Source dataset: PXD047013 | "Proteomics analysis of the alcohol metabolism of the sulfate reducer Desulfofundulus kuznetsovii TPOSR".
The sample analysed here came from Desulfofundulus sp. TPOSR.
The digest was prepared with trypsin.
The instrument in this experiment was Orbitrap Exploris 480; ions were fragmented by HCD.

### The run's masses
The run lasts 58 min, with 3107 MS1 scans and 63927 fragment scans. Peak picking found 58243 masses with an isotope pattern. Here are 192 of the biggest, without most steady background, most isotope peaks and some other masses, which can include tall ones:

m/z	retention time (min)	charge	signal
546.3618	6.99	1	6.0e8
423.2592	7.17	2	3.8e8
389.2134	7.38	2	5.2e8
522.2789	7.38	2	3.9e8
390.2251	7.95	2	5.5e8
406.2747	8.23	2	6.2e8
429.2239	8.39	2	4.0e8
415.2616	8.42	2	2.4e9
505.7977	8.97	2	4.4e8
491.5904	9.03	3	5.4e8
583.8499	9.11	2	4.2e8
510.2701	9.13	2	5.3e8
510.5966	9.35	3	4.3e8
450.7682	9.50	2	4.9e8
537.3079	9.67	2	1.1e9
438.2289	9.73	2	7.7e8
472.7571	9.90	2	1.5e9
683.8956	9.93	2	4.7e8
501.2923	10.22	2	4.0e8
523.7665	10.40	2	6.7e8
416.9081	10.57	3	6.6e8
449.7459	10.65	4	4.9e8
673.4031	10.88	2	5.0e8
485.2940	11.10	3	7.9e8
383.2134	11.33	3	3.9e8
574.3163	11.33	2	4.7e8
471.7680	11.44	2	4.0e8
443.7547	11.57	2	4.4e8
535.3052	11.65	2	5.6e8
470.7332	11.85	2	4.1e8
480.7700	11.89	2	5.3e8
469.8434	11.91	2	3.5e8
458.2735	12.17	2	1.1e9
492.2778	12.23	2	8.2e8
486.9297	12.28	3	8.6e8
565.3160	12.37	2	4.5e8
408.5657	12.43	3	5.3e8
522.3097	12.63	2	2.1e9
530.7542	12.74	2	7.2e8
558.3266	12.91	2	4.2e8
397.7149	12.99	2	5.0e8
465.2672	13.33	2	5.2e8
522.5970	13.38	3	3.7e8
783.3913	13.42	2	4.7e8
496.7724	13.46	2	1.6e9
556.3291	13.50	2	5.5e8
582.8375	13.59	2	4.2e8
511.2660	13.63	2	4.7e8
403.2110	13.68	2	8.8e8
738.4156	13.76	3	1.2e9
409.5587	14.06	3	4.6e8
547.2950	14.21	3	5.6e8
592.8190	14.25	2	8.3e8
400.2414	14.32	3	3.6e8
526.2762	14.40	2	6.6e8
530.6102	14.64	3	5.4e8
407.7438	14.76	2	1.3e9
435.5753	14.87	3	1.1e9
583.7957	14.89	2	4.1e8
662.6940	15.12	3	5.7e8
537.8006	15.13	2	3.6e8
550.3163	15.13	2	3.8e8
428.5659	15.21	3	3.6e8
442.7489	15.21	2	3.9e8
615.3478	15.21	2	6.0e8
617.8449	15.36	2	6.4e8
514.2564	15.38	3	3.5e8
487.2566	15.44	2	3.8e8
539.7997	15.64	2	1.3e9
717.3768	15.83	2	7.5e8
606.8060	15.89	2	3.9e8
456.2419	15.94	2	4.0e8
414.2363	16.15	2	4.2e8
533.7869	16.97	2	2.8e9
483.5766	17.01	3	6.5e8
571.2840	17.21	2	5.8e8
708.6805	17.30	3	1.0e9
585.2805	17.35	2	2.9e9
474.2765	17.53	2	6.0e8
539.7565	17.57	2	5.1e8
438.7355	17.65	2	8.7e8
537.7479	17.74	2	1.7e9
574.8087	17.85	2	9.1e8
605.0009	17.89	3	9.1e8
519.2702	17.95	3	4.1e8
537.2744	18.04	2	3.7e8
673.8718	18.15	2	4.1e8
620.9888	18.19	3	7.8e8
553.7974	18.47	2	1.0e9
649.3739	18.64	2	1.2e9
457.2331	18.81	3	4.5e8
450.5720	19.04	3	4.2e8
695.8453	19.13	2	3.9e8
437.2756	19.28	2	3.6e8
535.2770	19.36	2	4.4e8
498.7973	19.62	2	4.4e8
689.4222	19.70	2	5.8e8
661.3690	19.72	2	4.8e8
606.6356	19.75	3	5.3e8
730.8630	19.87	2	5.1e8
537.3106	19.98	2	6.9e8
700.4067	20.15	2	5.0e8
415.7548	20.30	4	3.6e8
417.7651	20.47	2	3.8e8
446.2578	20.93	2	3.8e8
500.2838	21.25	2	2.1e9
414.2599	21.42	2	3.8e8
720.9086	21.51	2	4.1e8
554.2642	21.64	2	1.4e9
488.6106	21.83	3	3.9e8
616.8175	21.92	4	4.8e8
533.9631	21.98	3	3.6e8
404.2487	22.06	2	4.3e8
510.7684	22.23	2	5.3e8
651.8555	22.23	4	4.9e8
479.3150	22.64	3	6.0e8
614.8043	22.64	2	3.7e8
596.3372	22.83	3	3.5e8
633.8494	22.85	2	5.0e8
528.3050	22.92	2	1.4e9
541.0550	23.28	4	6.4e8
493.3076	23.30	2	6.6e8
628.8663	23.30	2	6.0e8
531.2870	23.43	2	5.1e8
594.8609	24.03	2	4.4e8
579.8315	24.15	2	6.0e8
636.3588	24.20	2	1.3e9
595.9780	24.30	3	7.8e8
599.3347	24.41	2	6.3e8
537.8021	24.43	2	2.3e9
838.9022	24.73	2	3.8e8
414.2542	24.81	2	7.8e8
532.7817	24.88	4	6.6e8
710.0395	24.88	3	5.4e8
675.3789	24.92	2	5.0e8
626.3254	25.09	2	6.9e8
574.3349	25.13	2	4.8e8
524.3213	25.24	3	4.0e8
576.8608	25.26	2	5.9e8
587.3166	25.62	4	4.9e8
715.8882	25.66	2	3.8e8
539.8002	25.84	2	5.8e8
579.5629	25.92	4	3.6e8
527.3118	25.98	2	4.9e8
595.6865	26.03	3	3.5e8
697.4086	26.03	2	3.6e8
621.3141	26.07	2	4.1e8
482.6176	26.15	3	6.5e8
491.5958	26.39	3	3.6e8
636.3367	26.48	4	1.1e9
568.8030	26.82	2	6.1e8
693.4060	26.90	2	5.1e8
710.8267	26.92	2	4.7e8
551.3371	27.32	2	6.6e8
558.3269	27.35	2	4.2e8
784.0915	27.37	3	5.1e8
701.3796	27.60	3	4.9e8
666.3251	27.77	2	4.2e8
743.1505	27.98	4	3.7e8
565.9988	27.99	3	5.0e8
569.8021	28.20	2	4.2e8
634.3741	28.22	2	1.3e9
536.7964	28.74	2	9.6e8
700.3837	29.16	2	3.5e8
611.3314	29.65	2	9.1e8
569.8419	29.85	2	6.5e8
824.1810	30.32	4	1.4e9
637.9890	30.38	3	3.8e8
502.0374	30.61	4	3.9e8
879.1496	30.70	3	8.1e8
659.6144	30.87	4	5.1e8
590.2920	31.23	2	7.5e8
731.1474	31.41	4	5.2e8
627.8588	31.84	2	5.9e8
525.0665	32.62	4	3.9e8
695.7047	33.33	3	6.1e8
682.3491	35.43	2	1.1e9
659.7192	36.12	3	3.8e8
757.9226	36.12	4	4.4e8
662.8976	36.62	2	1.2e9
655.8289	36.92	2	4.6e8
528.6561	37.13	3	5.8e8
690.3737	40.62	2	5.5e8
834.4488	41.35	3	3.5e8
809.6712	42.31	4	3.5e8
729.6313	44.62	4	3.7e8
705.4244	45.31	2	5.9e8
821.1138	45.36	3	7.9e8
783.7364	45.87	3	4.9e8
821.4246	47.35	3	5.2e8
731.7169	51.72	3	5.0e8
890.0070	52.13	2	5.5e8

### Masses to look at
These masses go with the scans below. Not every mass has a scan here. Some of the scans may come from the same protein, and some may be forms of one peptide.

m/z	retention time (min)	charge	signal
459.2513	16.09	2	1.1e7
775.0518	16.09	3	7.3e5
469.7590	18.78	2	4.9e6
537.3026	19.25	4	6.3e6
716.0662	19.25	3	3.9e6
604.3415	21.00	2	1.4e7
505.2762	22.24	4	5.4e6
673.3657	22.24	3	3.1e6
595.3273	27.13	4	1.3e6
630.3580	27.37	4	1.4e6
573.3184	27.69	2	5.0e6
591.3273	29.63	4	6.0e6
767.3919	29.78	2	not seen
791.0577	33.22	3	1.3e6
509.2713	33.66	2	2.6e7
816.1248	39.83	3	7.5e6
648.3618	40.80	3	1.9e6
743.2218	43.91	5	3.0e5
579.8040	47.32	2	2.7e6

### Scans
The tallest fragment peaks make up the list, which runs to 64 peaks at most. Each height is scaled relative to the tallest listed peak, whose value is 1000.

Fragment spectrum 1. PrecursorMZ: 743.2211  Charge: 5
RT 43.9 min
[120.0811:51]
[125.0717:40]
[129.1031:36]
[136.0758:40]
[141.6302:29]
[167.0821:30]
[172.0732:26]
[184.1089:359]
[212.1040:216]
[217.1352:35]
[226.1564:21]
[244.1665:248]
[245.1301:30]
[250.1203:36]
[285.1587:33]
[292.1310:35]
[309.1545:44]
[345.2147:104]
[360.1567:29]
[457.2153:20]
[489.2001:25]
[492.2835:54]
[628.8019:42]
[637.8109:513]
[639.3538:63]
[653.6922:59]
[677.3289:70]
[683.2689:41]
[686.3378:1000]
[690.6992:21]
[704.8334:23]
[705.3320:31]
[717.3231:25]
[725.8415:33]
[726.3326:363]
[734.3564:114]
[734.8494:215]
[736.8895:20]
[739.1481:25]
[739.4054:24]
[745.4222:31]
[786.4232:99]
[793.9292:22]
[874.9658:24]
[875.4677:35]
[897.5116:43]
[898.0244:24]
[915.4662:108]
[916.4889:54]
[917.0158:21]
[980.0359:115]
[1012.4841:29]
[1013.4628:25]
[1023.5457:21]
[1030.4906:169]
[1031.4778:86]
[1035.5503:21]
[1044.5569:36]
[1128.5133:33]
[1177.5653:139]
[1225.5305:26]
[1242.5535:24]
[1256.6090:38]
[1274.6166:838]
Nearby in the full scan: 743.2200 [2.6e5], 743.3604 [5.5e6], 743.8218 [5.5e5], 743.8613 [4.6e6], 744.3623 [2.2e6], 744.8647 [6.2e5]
Explained peaks:
736.89  y12²⁺
874.97  y14²⁺ +YL
980.04  y16²⁺ +PL
653.69  y16³⁺
1044.56  y17²⁺ +E
172.07  b2 +GN
285.16  b3 +L
1035.55  y17-H2O²⁺
136.08  immonium Y
875.47  y14²⁺ M+1
Leading candidate: GNLLVIPVKDSLLYVEPLYLQAEQSKMPELRR [0.60]

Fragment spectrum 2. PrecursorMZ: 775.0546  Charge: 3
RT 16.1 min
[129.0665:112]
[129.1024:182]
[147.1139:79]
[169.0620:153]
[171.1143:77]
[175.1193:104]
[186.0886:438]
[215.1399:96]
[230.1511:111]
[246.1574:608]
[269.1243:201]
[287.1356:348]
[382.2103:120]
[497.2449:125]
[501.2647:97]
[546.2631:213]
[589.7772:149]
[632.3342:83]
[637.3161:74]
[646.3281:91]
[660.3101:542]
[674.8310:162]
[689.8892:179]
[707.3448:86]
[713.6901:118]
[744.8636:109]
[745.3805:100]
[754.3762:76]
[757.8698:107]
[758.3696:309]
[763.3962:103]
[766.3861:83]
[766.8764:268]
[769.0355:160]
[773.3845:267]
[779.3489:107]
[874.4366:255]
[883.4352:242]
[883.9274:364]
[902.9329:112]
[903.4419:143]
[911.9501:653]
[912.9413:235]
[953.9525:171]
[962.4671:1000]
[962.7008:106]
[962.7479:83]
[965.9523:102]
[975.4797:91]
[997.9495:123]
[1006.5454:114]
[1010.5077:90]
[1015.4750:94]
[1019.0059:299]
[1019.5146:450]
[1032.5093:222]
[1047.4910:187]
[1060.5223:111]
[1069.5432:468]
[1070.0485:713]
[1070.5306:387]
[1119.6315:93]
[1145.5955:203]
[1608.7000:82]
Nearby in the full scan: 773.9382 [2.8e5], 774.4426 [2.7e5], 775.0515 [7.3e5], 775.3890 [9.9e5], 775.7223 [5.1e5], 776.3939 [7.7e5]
Explained peaks:
175.12  y1 +R
246.16  y2 +A
546.26  y5 +GQD
660.31  y6 +N
773.38  y7 +I
874.44  y8 +T
975.48  y9 +T
1032.51  y10 +G
1145.60  y11 +L
766.39  y14²⁺ +RDD
883.44  y16²⁺ +PH
911.95  y17²⁺ +G
962.47  y18²⁺ +T
1019.01  y19²⁺ +L
1069.54  y20²⁺ +T
186.09  b2 +GQ
287.14  b3 +T
501.26  b5 +LT
589.78  b11²⁺
646.33  b12²⁺ +L
674.83  b13²⁺ +G
1015.48  y10-NH3
757.87  y14-NH3²⁺
902.93  y17-H2O²⁺
903.44  y17-NH3²⁺
953.95  y18-NH3²⁺
1010.51  y19-NH3²⁺
1060.52  y20-H2O²⁺
169.06  b2-NH3
269.12  b3-H2O
382.21  b4-H2O
637.32  b12-H2O²⁺
766.88  b15-H2O²⁺
769.04  p-H2O³⁺
171.11  internal LG
215.14  internal TL
1019.51  y19²⁺ M+1
1070.05  y20²⁺ M+1
Leading candidate: GQTLTGPHRDDLGTTINGQDAR [0.75]

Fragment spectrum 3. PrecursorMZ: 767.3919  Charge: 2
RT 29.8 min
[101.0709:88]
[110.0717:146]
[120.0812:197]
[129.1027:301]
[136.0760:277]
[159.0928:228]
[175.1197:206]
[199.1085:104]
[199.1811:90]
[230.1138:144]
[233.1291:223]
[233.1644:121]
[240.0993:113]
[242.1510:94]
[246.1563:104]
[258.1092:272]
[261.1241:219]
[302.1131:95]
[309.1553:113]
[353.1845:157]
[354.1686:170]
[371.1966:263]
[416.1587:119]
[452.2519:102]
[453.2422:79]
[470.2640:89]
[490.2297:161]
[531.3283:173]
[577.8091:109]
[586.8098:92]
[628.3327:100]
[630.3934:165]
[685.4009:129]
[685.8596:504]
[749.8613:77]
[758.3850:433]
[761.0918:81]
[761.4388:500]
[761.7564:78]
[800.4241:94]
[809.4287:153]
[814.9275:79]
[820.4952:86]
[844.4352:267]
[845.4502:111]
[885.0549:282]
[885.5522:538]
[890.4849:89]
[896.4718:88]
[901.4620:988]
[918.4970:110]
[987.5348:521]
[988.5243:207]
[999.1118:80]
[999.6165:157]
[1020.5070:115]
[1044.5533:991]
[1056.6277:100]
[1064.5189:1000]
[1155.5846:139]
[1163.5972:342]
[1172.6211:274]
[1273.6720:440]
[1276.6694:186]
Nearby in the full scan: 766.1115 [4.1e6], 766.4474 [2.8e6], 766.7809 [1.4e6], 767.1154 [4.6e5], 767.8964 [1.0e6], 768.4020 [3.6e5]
Explained peaks:
175.12  y1 +R
246.16  y2 +A
844.44  y7
901.46  y8 +G
1064.52  y9 +Y
1163.60  y10 +V
1276.67  y11 +L
258.11  b2 +QE
371.20  b3 +L
470.26  b4 +V
240.10  b2-H2O
353.18  b3-H2O
354.17  b3-NH3
452.25  b4-H2O
453.24  b4-NH3
101.07  a1
230.11  a2
758.39  p-H2O²⁺
136.08  immonium Y
Leading candidate: QELVYGPMQIEAR [0.99]

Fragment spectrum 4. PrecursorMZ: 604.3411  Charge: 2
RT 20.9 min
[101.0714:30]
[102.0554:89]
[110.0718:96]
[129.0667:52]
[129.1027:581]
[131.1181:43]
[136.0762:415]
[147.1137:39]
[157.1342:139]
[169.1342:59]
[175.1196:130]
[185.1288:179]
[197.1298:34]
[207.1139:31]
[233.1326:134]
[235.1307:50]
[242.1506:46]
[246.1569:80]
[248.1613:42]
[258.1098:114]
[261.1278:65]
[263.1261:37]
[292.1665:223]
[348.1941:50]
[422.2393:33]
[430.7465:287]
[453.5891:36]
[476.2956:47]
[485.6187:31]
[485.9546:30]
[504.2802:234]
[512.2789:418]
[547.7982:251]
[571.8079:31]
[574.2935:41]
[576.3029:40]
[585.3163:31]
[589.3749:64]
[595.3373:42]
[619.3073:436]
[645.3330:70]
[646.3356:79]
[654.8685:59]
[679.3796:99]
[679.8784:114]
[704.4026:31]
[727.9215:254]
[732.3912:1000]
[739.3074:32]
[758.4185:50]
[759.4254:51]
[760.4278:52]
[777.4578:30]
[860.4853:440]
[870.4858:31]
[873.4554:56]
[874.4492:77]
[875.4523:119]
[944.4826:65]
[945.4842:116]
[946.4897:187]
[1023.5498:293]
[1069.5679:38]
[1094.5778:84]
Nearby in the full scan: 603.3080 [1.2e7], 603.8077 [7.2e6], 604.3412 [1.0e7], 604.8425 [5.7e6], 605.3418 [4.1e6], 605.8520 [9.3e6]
Explained peaks:
175.12  y1 +R
504.28  y4 +SIE
619.31  y5 +D
732.39  y6 +L
860.49  y7 +K
430.75  y7²⁺
1023.55  y8 +Y
512.28  y8²⁺
1094.58  y9 +A
547.80  y9²⁺
185.13  b2 +LA
348.19  b3 +Y
589.37  b5 +KL
704.40  b6 +D
157.13  a2
595.34  p-H2O²⁺
292.17  internal YK
102.06  immonium E
136.08  immonium Y
Leading candidate: LAYKLDSIER [0.99]
Probably mixed in: M[Oxidation]LADLAVNDAR [z=2] - y2 246.16, b2 261.13, y5 574.29, y6 645.33, y7 758.42, y9 944.48

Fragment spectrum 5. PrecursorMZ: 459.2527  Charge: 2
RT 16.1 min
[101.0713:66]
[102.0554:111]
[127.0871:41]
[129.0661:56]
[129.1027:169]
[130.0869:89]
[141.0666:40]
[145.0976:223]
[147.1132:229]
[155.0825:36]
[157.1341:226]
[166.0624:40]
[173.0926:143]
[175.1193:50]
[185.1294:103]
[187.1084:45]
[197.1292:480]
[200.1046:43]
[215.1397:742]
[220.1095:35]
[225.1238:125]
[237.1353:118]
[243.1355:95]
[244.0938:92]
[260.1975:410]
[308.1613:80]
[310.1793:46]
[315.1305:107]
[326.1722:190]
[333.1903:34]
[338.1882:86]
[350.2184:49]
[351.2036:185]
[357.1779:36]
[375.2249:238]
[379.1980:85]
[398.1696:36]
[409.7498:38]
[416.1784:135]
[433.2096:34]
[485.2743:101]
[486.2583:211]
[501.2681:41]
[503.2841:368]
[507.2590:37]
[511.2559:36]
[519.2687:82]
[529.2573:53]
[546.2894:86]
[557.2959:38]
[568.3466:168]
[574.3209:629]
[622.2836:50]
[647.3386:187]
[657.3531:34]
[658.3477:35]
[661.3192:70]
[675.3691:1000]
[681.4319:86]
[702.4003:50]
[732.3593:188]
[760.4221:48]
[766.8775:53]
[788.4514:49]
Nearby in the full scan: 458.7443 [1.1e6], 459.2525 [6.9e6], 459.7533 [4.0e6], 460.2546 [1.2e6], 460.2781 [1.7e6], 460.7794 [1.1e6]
Explained peaks:
147.11  y1 +K
260.20  y2 +L
375.22  y3 +D
503.28  y4 +Q
574.32  y5 +A
675.37  y6 +T
338.19  y6²⁺
788.45  y7 +L
243.14  b2 +EL
129.10  y1-H2O
130.09  y1-NH3
485.27  y4-H2O
486.26  y4-NH3
557.30  y5-NH3
657.35  y6-H2O
658.35  y6-NH3
225.12  b2-H2O
326.17  b3-H2O
102.06  a1
215.14  a2
145.10  internal TA-CO
155.08  internal TA-H2O
173.09  internal TA
200.10  internal AQ
244.09  internal QD
315.13  internal AQD
357.18  internal QDL
416.18  internal TAQD
101.07  immonium Q
Leading candidate: ELTAQDLK [0.99]

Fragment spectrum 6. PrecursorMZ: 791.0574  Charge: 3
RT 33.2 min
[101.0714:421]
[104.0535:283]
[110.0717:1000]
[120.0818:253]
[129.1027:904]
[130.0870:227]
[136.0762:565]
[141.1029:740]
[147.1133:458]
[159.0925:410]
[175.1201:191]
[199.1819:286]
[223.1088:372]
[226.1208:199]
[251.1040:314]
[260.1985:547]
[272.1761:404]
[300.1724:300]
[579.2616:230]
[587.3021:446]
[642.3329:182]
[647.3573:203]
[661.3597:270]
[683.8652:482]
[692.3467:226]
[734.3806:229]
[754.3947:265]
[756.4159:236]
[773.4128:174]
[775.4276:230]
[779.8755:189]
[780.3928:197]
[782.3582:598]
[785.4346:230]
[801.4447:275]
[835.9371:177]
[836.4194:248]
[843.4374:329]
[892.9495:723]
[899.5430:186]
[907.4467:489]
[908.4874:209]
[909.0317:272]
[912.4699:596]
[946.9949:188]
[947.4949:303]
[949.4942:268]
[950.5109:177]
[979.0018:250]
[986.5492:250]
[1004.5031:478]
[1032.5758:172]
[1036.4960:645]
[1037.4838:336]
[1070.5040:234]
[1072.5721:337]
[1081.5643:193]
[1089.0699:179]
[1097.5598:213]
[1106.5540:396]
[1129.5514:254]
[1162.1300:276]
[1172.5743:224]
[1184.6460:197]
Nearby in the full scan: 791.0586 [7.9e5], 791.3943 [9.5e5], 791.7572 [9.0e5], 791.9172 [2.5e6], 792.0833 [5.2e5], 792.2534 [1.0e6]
Explained peaks:
175.12  y1 +R
579.26  y4 +QEM[Oxidation]
692.35  y5 +L
907.45  y7 +SQ
1070.50  y8 +Y
979.00  y15²⁺
1036.50  y16²⁺ +D
1129.55  y17²⁺ +W
300.17  b2 +LW
734.38  b5 +DYR
1072.57  b8 +PLQ
843.44  y7-CH4SO
946.99  y15-CH4SO²⁺
1004.50  y16-CH4SO²⁺
642.33  b10-H2O²⁺
272.18  a2
101.07  immonium Q
104.05  immonium M
136.08  immonium Y
159.09  immonium W
947.49  y15-CH4SO²⁺ M+1
Leading candidate: LWDYRPLQQTYSQLQEM[Oxidation]R [0.99]

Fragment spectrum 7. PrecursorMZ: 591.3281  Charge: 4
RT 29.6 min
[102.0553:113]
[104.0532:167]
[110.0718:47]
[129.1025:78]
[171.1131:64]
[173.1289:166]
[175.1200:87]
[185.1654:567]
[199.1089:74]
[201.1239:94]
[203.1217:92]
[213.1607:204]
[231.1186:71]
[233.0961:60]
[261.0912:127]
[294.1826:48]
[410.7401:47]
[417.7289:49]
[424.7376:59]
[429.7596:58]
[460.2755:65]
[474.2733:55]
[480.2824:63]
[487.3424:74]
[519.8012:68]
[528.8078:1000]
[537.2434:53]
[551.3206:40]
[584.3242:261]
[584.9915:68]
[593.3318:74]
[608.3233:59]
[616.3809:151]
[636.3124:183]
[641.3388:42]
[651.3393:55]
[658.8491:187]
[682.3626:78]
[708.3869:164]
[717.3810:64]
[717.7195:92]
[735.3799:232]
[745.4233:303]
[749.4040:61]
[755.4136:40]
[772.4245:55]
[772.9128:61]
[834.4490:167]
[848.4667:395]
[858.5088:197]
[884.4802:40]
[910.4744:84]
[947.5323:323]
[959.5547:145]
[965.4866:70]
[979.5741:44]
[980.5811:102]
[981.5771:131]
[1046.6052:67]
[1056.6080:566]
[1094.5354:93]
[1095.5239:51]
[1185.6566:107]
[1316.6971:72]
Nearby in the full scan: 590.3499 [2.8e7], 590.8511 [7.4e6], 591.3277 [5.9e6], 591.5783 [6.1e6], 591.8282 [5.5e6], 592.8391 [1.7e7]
Explained peaks:
175.12  y1 +R
487.34  y4 +ALK
616.38  y5 +E
745.42  y6 +E
858.51  y7 +L
429.76  y7²⁺
959.55  y8 +T
480.28  y8²⁺
1056.61  y9 +P
528.81  y9²⁺
1185.66  y10 +E
593.33  y10²⁺
1316.70  y11 +M
658.85  y11²⁺
708.39  y12²⁺ +V
651.34  y17³⁺
717.38  y19³⁺ +VV
213.16  b2 +VI
848.47  b8
424.74  b8²⁺
947.53  b9 +V
474.27  b9²⁺
1046.61  b10 +V
519.80  y9-H2O²⁺
584.32  y10-H2O²⁺
749.40  y13-NH3²⁺
965.49  b18-NH3²⁺
185.17  a2
171.11  internal PT-CO
199.11  internal PT
203.12  internal VM-CO
231.12  internal VM
233.10  internal ME-CO
261.09  internal ME
102.06  immonium E
104.05  immonium M
110.07  immonium H
717.72  y19³⁺ M+1
Leading candidate: VIVVHGDQVVMEPTLEEALKR [0.99]

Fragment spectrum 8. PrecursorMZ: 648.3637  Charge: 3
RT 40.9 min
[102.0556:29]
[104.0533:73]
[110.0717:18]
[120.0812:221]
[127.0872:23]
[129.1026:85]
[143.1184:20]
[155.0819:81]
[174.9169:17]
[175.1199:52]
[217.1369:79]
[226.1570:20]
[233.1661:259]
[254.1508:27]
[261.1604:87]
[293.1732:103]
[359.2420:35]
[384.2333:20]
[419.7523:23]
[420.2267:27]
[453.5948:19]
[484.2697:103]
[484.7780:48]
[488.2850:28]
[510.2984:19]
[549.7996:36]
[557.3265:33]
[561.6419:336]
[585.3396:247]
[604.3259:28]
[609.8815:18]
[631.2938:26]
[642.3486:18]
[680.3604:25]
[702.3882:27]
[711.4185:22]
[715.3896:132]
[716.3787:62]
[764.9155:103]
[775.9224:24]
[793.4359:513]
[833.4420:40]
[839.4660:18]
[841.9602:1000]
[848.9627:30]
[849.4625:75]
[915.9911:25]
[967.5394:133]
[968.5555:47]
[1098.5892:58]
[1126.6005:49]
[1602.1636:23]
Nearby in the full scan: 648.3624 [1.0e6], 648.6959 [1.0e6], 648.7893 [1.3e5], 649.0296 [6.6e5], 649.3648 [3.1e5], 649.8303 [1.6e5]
Explained peaks:
175.12  y1 +R
359.24  y3 +AL
488.29  y4 +E
585.34  y5 +P
293.17  y5²⁺
716.38  y6 +M
1126.60  y10
715.39  y12²⁺ +FR
764.92  y13²⁺ +V
793.44  y14²⁺ +G
841.96  y15²⁺ +P
561.64  y15³⁺
261.16  b2 +IF
833.44  y15-NH3²⁺
233.17  a2
127.09  internal PG-CO
155.08  internal PG
254.15  internal PGV
557.33  internal PGVFR
102.06  immonium E
104.05  immonium M
120.08  immonium F
Leading candidate: IFPGVFRPLAEMPEALR [0.90]

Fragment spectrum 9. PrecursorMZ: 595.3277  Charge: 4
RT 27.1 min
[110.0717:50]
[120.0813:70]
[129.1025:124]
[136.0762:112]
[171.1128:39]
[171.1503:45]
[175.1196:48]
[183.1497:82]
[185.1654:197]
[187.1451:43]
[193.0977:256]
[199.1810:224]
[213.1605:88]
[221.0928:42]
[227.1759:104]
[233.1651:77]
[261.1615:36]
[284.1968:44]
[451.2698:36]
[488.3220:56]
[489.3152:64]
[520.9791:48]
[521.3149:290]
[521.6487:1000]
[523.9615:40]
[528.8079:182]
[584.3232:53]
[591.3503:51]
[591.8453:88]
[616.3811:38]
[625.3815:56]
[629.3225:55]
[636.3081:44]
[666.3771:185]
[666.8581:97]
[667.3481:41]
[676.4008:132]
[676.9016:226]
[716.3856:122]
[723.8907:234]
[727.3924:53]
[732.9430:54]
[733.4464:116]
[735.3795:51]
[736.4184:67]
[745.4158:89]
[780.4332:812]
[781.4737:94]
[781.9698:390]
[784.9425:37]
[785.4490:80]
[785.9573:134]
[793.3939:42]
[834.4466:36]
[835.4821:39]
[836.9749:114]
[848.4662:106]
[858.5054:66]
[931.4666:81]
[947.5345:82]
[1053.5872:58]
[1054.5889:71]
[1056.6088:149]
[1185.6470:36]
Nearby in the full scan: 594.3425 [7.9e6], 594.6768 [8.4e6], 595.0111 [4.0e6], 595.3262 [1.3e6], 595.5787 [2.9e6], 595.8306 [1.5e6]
Against scan 7, this peptide measures about 16.00 Da heavier. Shared peaks include that scan's b9, y1, y5, y6, y7, y9, y9²⁺ and y10. Shifted by that mass, divided by the ion's charge: that scan's y12²⁺ to 716.39.
Explained peaks:
175.12  y1 +R
616.38  y5
745.42  y6 +E
858.51  y7 +L
1056.61  y9 +PT
528.81  y9²⁺
1185.65  y10 +E
716.39  y12²⁺ +VM[Oxidation]
213.16  b2 +VI
848.47  b8
947.53  b9 +V
584.32  y10-H2O²⁺
185.17  a2
110.07  immonium H
Leading candidate: VIVVHGDQVVM[Oxidation]EPTLEEALKR [0.99]

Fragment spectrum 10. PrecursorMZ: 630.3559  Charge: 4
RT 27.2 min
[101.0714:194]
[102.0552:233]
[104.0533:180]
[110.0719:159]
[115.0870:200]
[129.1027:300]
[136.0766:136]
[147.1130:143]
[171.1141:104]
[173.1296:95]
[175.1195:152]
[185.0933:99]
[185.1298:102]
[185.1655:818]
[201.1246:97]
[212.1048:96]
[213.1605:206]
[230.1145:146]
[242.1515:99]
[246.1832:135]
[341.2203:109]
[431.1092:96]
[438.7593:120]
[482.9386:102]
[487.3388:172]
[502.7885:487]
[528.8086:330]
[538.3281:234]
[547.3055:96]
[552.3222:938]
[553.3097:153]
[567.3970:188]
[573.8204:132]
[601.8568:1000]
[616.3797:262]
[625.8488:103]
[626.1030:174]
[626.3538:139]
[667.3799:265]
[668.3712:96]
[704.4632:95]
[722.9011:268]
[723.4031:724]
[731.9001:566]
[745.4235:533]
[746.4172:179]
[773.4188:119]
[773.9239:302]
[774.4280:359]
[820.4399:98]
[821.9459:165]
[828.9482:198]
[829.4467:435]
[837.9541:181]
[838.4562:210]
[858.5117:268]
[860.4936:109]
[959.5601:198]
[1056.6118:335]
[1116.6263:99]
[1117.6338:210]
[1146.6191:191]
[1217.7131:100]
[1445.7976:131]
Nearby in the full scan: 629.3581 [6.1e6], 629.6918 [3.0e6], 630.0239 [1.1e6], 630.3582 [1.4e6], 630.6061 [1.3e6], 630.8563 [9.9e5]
Compared with scan 7, the neutral mass is about 156.11 Da heavier. Recurring here: that scan's y1, y4, y5, y6, y7, y8, y9 and y9²⁺. Moved by the same mass, divided by the ion's charge: scan 7's b8²⁺ to 502.79 (b9²⁺ here), b9²⁺ to 552.32 (b10²⁺ here).
Explained peaks:
175.12  y1 +R
487.34  y4 +ALK
616.38  y5 +E
745.42  y6 +E
858.51  y7 +L
959.56  y8 +T
1056.61  y9 +P
528.81  y9²⁺
821.95  y14²⁺
567.40  b5
704.46  b6 +H
438.76  b8²⁺ +GD
502.79  b9²⁺ +Q
552.32  b10²⁺ +V
601.86  b11²⁺ +V
667.38  b12²⁺ +M
731.90  b13²⁺ +E
722.90  b13-H2O²⁺
625.85  p-H2O⁴⁺
626.10  p-NH3⁴⁺
185.13  internal AL
185.17  internal VI-CO
213.16  internal VI
101.07  immonium Q
102.06  immonium E
104.05  immonium M
110.07  immonium H
626.35  p-NH3⁴⁺ M+1
Leading candidate: RVIVVHGDQVVMEPTLEEALKR [0.99]

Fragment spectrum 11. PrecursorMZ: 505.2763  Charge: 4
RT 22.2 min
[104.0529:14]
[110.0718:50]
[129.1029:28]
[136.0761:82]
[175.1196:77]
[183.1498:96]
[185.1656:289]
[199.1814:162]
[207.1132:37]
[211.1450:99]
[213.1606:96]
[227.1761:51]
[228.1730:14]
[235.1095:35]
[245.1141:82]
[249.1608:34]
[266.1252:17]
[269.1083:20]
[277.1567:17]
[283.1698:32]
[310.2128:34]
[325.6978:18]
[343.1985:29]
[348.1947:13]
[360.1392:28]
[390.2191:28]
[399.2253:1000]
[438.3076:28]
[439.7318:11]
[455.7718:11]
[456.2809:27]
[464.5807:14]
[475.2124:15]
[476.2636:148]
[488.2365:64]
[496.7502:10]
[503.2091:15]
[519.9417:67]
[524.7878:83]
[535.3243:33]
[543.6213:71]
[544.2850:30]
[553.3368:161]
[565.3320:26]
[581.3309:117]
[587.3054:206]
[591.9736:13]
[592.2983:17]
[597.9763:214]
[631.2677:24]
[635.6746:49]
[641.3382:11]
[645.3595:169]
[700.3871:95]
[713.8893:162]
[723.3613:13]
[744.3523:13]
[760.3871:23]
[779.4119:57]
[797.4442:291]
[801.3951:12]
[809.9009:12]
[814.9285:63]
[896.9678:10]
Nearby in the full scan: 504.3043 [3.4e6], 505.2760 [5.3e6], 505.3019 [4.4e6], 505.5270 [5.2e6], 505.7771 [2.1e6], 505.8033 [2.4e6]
Explained peaks:
175.12  y1 +R
565.33  y4 +RPH
283.17  y4²⁺
439.73  y7²⁺ +TPD
524.79  y9²⁺ +GL
581.33  y10²⁺ +L
645.36  y11²⁺ +Q
713.89  y12²⁺ +H
476.26  y12³⁺
779.41  y13²⁺ +M
519.94  y13³⁺
814.93  y14²⁺ +A
543.62  y14³⁺
597.98  y15³⁺ +Y
635.67  y16³⁺ +L
227.18  b2 +IL
760.39  y6-NH3
199.18  a2
348.19  internal LYA
503.21  internal YAMH
104.05  immonium M
110.07  immonium H
136.08  immonium Y
Leading candidate: ILYAMHQLGLTPDRPHR [0.99]

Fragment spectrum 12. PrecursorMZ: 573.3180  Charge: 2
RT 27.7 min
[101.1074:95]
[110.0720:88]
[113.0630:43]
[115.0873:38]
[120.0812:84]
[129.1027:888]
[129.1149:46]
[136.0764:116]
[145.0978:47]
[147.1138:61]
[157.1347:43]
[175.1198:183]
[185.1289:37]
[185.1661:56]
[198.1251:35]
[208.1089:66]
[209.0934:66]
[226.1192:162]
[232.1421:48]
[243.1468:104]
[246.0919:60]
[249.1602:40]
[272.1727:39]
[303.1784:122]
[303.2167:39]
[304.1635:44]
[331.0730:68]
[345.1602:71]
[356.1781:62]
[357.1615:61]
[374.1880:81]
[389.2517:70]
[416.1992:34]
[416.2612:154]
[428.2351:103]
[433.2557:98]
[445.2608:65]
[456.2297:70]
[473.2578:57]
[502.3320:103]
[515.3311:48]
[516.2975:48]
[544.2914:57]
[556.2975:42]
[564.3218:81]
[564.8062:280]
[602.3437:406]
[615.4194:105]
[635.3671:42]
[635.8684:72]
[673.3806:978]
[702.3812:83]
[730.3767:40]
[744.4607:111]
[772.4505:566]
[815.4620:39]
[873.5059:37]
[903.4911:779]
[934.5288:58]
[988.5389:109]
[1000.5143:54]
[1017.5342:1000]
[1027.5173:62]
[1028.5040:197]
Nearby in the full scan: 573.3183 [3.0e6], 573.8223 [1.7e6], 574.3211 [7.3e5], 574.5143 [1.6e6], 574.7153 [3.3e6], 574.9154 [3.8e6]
Explained peaks:
175.12  y1 +R
232.14  y2 +G
303.18  y3 +A
416.26  y4 +L
602.34  y5 +W
673.38  y6 +A
772.45  y7 +V
903.49  y8 +M
1017.53  y9 +N
243.15  b2 +KN
374.19  b3 +M
473.26  b4 +V
544.29  b5 +A
730.38  b6 +W
1000.51  y9-NH3
226.12  b2-NH3
356.18  b3-H2O
357.16  b3-NH3
456.23  b4-NH3
101.11  a1
445.26  a4
516.30  a5
702.38  a6
564.81  p-NH3²⁺
157.13  internal LA-CO
185.13  internal LA
246.09  internal NM
345.16  internal NMV
416.20  internal NMVA
129.11  immonium R
Leading candidate: KNMVAWLAGR [0.99]

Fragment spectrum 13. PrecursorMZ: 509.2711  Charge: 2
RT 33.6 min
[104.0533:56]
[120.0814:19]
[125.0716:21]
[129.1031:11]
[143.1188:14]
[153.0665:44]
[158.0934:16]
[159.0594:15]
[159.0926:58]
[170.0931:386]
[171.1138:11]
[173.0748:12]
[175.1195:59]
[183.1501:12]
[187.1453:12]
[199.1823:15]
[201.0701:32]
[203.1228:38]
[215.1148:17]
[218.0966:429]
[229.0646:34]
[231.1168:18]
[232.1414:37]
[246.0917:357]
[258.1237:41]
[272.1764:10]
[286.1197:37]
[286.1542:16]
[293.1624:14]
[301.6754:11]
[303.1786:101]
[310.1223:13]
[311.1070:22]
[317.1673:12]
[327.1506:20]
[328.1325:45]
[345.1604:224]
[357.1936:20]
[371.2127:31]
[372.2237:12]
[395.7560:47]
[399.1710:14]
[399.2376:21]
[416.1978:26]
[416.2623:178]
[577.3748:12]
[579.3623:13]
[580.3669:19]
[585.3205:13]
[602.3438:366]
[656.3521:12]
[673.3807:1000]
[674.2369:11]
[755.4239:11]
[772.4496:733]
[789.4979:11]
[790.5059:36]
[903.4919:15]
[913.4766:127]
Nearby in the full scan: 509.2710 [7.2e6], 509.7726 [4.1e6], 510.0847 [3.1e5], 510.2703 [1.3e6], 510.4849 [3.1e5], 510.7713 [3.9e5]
Relative to scan 12, this peptide measures about 128.09 Da lighter. Recurring here: scan 12's y1, y2, y3, y4, y5, y6, y7 and y8. Moved by the same mass: scan 12's b3 to 246.09 (b2 here), b4 to 345.16 (b3 here), b5 to 416.20 (b4 here).
Explained peaks:
175.12  y1 +R
232.14  y2 +G
303.18  y3 +A
416.26  y4 +L
602.34  y5 +W
301.68  y5²⁺
673.38  y6 +A
772.45  y7 +V
903.49  y8 +M
246.09  b2 +NM
345.16  b3 +V
416.20  b4 +A
158.09  y1-NH3
215.11  y2-NH3
286.15  y3-NH3
399.24  y4-NH3
585.32  y5-NH3
293.16  y5-NH3²⁺
656.35  y6-NH3
755.42  y7-NH3
229.06  b2-NH3
327.15  b3-H2O
328.13  b3-NH3
399.17  b4-NH3
218.10  a2
317.17  a3
143.12  internal VA-CO
171.11  internal VA
203.12  internal MV-CO
231.12  internal MV
258.12  internal AW
357.19  internal VAW
104.05  immonium M
159.09  immonium W
Leading candidate: NMVAWLAGR [0.99]

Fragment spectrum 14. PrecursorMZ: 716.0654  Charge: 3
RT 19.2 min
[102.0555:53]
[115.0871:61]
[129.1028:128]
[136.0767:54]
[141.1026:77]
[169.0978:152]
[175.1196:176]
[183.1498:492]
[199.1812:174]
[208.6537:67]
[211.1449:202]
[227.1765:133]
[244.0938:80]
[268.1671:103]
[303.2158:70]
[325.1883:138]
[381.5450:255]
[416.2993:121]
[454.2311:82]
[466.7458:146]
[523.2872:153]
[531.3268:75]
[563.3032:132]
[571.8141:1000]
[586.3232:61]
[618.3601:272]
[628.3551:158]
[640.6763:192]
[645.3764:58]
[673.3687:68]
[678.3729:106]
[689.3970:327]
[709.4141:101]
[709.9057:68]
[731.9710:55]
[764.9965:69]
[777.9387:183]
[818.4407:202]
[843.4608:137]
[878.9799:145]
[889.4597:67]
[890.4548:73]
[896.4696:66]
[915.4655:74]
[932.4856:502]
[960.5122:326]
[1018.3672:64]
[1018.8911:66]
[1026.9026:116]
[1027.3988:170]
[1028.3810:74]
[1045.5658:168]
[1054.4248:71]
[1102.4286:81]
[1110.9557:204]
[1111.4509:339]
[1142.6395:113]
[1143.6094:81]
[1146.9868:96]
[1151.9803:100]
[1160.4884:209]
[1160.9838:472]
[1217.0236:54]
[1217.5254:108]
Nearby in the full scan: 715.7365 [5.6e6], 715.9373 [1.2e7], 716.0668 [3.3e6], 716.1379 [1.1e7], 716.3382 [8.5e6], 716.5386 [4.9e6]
Against scan 11, this peptide measures about 128.10 Da heavier. Shared peaks include that scan's b2. Shifted by that mass, divided by the ion's charge: that scan's y1 to 303.22 (y2 here), y10²⁺ to 645.38 (y11²⁺ here), y11²⁺ to 709.41 (y12²⁺ here), y12²⁺ to 777.94 (y13²⁺ here), y13²⁺ to 843.46 (y14²⁺ here).
Explained peaks:
303.22  y2 +RK
645.38  y11²⁺
709.41  y12²⁺ +Q
777.94  y13²⁺ +H
843.46  y14²⁺ +M
878.98  y15²⁺ +A
586.32  y15³⁺
960.51  y16²⁺ +Y
640.68  y16³⁺
678.37  y17³⁺ +L
227.18  b2 +IL
129.10  y1-H2O
199.18  a2
136.08  immonium Y
Leading candidate: ILYAMHQLGLTPDRPHRK [0.90]

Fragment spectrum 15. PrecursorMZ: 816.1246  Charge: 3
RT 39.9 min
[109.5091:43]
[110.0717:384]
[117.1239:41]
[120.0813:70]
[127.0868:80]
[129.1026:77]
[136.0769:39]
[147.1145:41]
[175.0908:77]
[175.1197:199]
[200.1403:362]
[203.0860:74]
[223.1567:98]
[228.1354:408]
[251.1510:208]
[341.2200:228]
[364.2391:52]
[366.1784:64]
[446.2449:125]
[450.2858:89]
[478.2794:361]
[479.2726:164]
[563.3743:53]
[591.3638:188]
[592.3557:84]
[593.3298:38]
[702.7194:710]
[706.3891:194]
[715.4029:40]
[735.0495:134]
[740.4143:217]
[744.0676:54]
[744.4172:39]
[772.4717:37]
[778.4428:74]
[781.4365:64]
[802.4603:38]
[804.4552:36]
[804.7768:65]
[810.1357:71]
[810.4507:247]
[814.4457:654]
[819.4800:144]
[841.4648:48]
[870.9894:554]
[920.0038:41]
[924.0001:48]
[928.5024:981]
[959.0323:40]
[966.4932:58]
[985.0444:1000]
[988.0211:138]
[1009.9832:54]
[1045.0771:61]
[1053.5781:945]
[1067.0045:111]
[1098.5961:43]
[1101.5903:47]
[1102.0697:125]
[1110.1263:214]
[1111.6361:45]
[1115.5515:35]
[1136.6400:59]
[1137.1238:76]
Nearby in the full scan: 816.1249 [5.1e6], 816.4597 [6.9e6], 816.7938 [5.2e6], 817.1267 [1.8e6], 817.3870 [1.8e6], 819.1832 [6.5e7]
Explained peaks: none made
Leading candidate: no reliable match

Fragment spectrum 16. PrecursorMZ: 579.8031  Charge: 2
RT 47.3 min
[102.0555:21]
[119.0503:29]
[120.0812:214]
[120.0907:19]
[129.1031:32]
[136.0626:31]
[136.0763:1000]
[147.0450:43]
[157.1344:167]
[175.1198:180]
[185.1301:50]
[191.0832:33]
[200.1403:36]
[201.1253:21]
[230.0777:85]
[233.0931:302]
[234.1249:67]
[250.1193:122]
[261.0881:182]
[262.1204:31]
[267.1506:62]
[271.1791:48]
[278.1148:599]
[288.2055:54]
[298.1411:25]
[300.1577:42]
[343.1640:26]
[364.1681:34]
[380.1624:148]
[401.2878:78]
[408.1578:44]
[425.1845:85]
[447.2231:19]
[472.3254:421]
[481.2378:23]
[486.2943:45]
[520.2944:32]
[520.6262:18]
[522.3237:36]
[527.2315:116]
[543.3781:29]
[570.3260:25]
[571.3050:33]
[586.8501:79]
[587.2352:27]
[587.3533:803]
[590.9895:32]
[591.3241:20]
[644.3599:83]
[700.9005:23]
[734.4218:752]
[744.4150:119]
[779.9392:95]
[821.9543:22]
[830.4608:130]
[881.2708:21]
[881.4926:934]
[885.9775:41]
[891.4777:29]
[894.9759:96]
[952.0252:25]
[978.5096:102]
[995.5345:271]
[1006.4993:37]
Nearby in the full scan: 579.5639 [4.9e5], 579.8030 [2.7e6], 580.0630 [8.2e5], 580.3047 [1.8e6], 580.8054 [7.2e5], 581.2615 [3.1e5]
Explained peaks:
175.12  y1 +R
288.21  y2 +L
401.29  y3 +L
472.33  y4 +A
587.35  y5 +D
734.42  y6 +F
881.49  y7 +F
995.53  y8 +N
278.11  b2 +YN
425.18  b3 +F
271.18  y2-NH3
570.33  y5-NH3
978.51  y8-NH3
261.09  b2-NH3
408.16  b3-NH3
250.12  a2
157.13  internal AL-CO
185.13  internal AL
234.12  internal NF-CO
262.12  internal NF
300.16  internal DAL
447.22  internal FDAL
120.08  immonium F
136.08  immonium Y
Leading candidate: YNFFDALLR [0.99]

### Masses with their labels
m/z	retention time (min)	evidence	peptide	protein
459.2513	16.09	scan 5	ELTAQDLK	UPF0182 protein SAMN02745219_00897 (A0A1M6DFG6)
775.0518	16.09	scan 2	GQTLTGPHRDDLGTTINGQDAR (uncertain)	-
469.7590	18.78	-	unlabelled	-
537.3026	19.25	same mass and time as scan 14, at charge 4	ILYAMHQLGLTPDRPHRK	gyrA
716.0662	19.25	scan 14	ILYAMHQLGLTPDRPHRK	gyrA
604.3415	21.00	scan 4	LAYKLDSIER	UPF0182 protein SAMN02745219_00897 (A0A1M6DFG6)
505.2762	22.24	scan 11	ILYAMHQLGLTPDRPHR	gyrA
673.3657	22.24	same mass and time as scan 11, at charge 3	ILYAMHQLGLTPDRPHR	gyrA
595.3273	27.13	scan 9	VIVVHGDQVVM[Oxidation]EPTLEEALKR	UPF0182 protein SAMN02745219_00897 (A0A1M6DFG6)
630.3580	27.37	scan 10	RVIVVHGDQVVMEPTLEEALKR	UPF0182 protein SAMN02745219_00897 (A0A1M6DFG6)
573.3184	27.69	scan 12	KNMVAWLAGR	UPF0182 protein SAMN02745219_00897 (A0A1M6DFG6)
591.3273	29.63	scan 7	VIVVHGDQVVMEPTLEEALKR	UPF0182 protein SAMN02745219_00897 (A0A1M6DFG6)
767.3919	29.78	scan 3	QELVYGPMQIEAR	UPF0182 protein SAMN02745219_00897 (A0A1M6DFG6)
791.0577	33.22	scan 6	LWDYRPLQQTYSQLQEM[Oxidation]R	UPF0182 protein SAMN02745219_00897 (A0A1M6DFG6)
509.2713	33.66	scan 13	NMVAWLAGR	UPF0182 protein SAMN02745219_00897 (A0A1M6DFG6)
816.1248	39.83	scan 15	unlabelled	-
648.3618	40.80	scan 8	IFPGVFRPLAEMPEALR	UPF0182 protein SAMN02745219_00897 (A0A1M6DFG6)
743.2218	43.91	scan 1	GNLLVIPVKDSLLYVEPLYLQAEQSKMPELRR (uncertain)	UPF0182 protein SAMN02745219_00897 (A0A1M6DFG6), if the peptide is right
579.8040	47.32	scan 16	YNFFDALLR	Amino acid/amide ABC transporter ATP-binding protein 1, HAAT family (A0A1M6DJ54)

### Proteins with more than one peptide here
- Scans 3, 4, 5, 6, 7, 8, 9, 10, 12 and 13: 9 peptides of UPF0182 protein SAMN02745219_00897 (SAMN02745219_00897, A0A1M6DFG6, Desulfofundulus thermosubterraneus). These scans cover residues 330-339, 347-354, 365-382, 633-649, 727-736, 753-765 and 820-841 of its 912 residues. Scan 1 may belong here too.
- Scans 11 and 14: 2 peptides of DNA gyrase subunit A (gyrA, A0A1M6D0Y0, Desulfofundulus thermosubterraneus). These scans cover residues 49-66 of its 809 residues.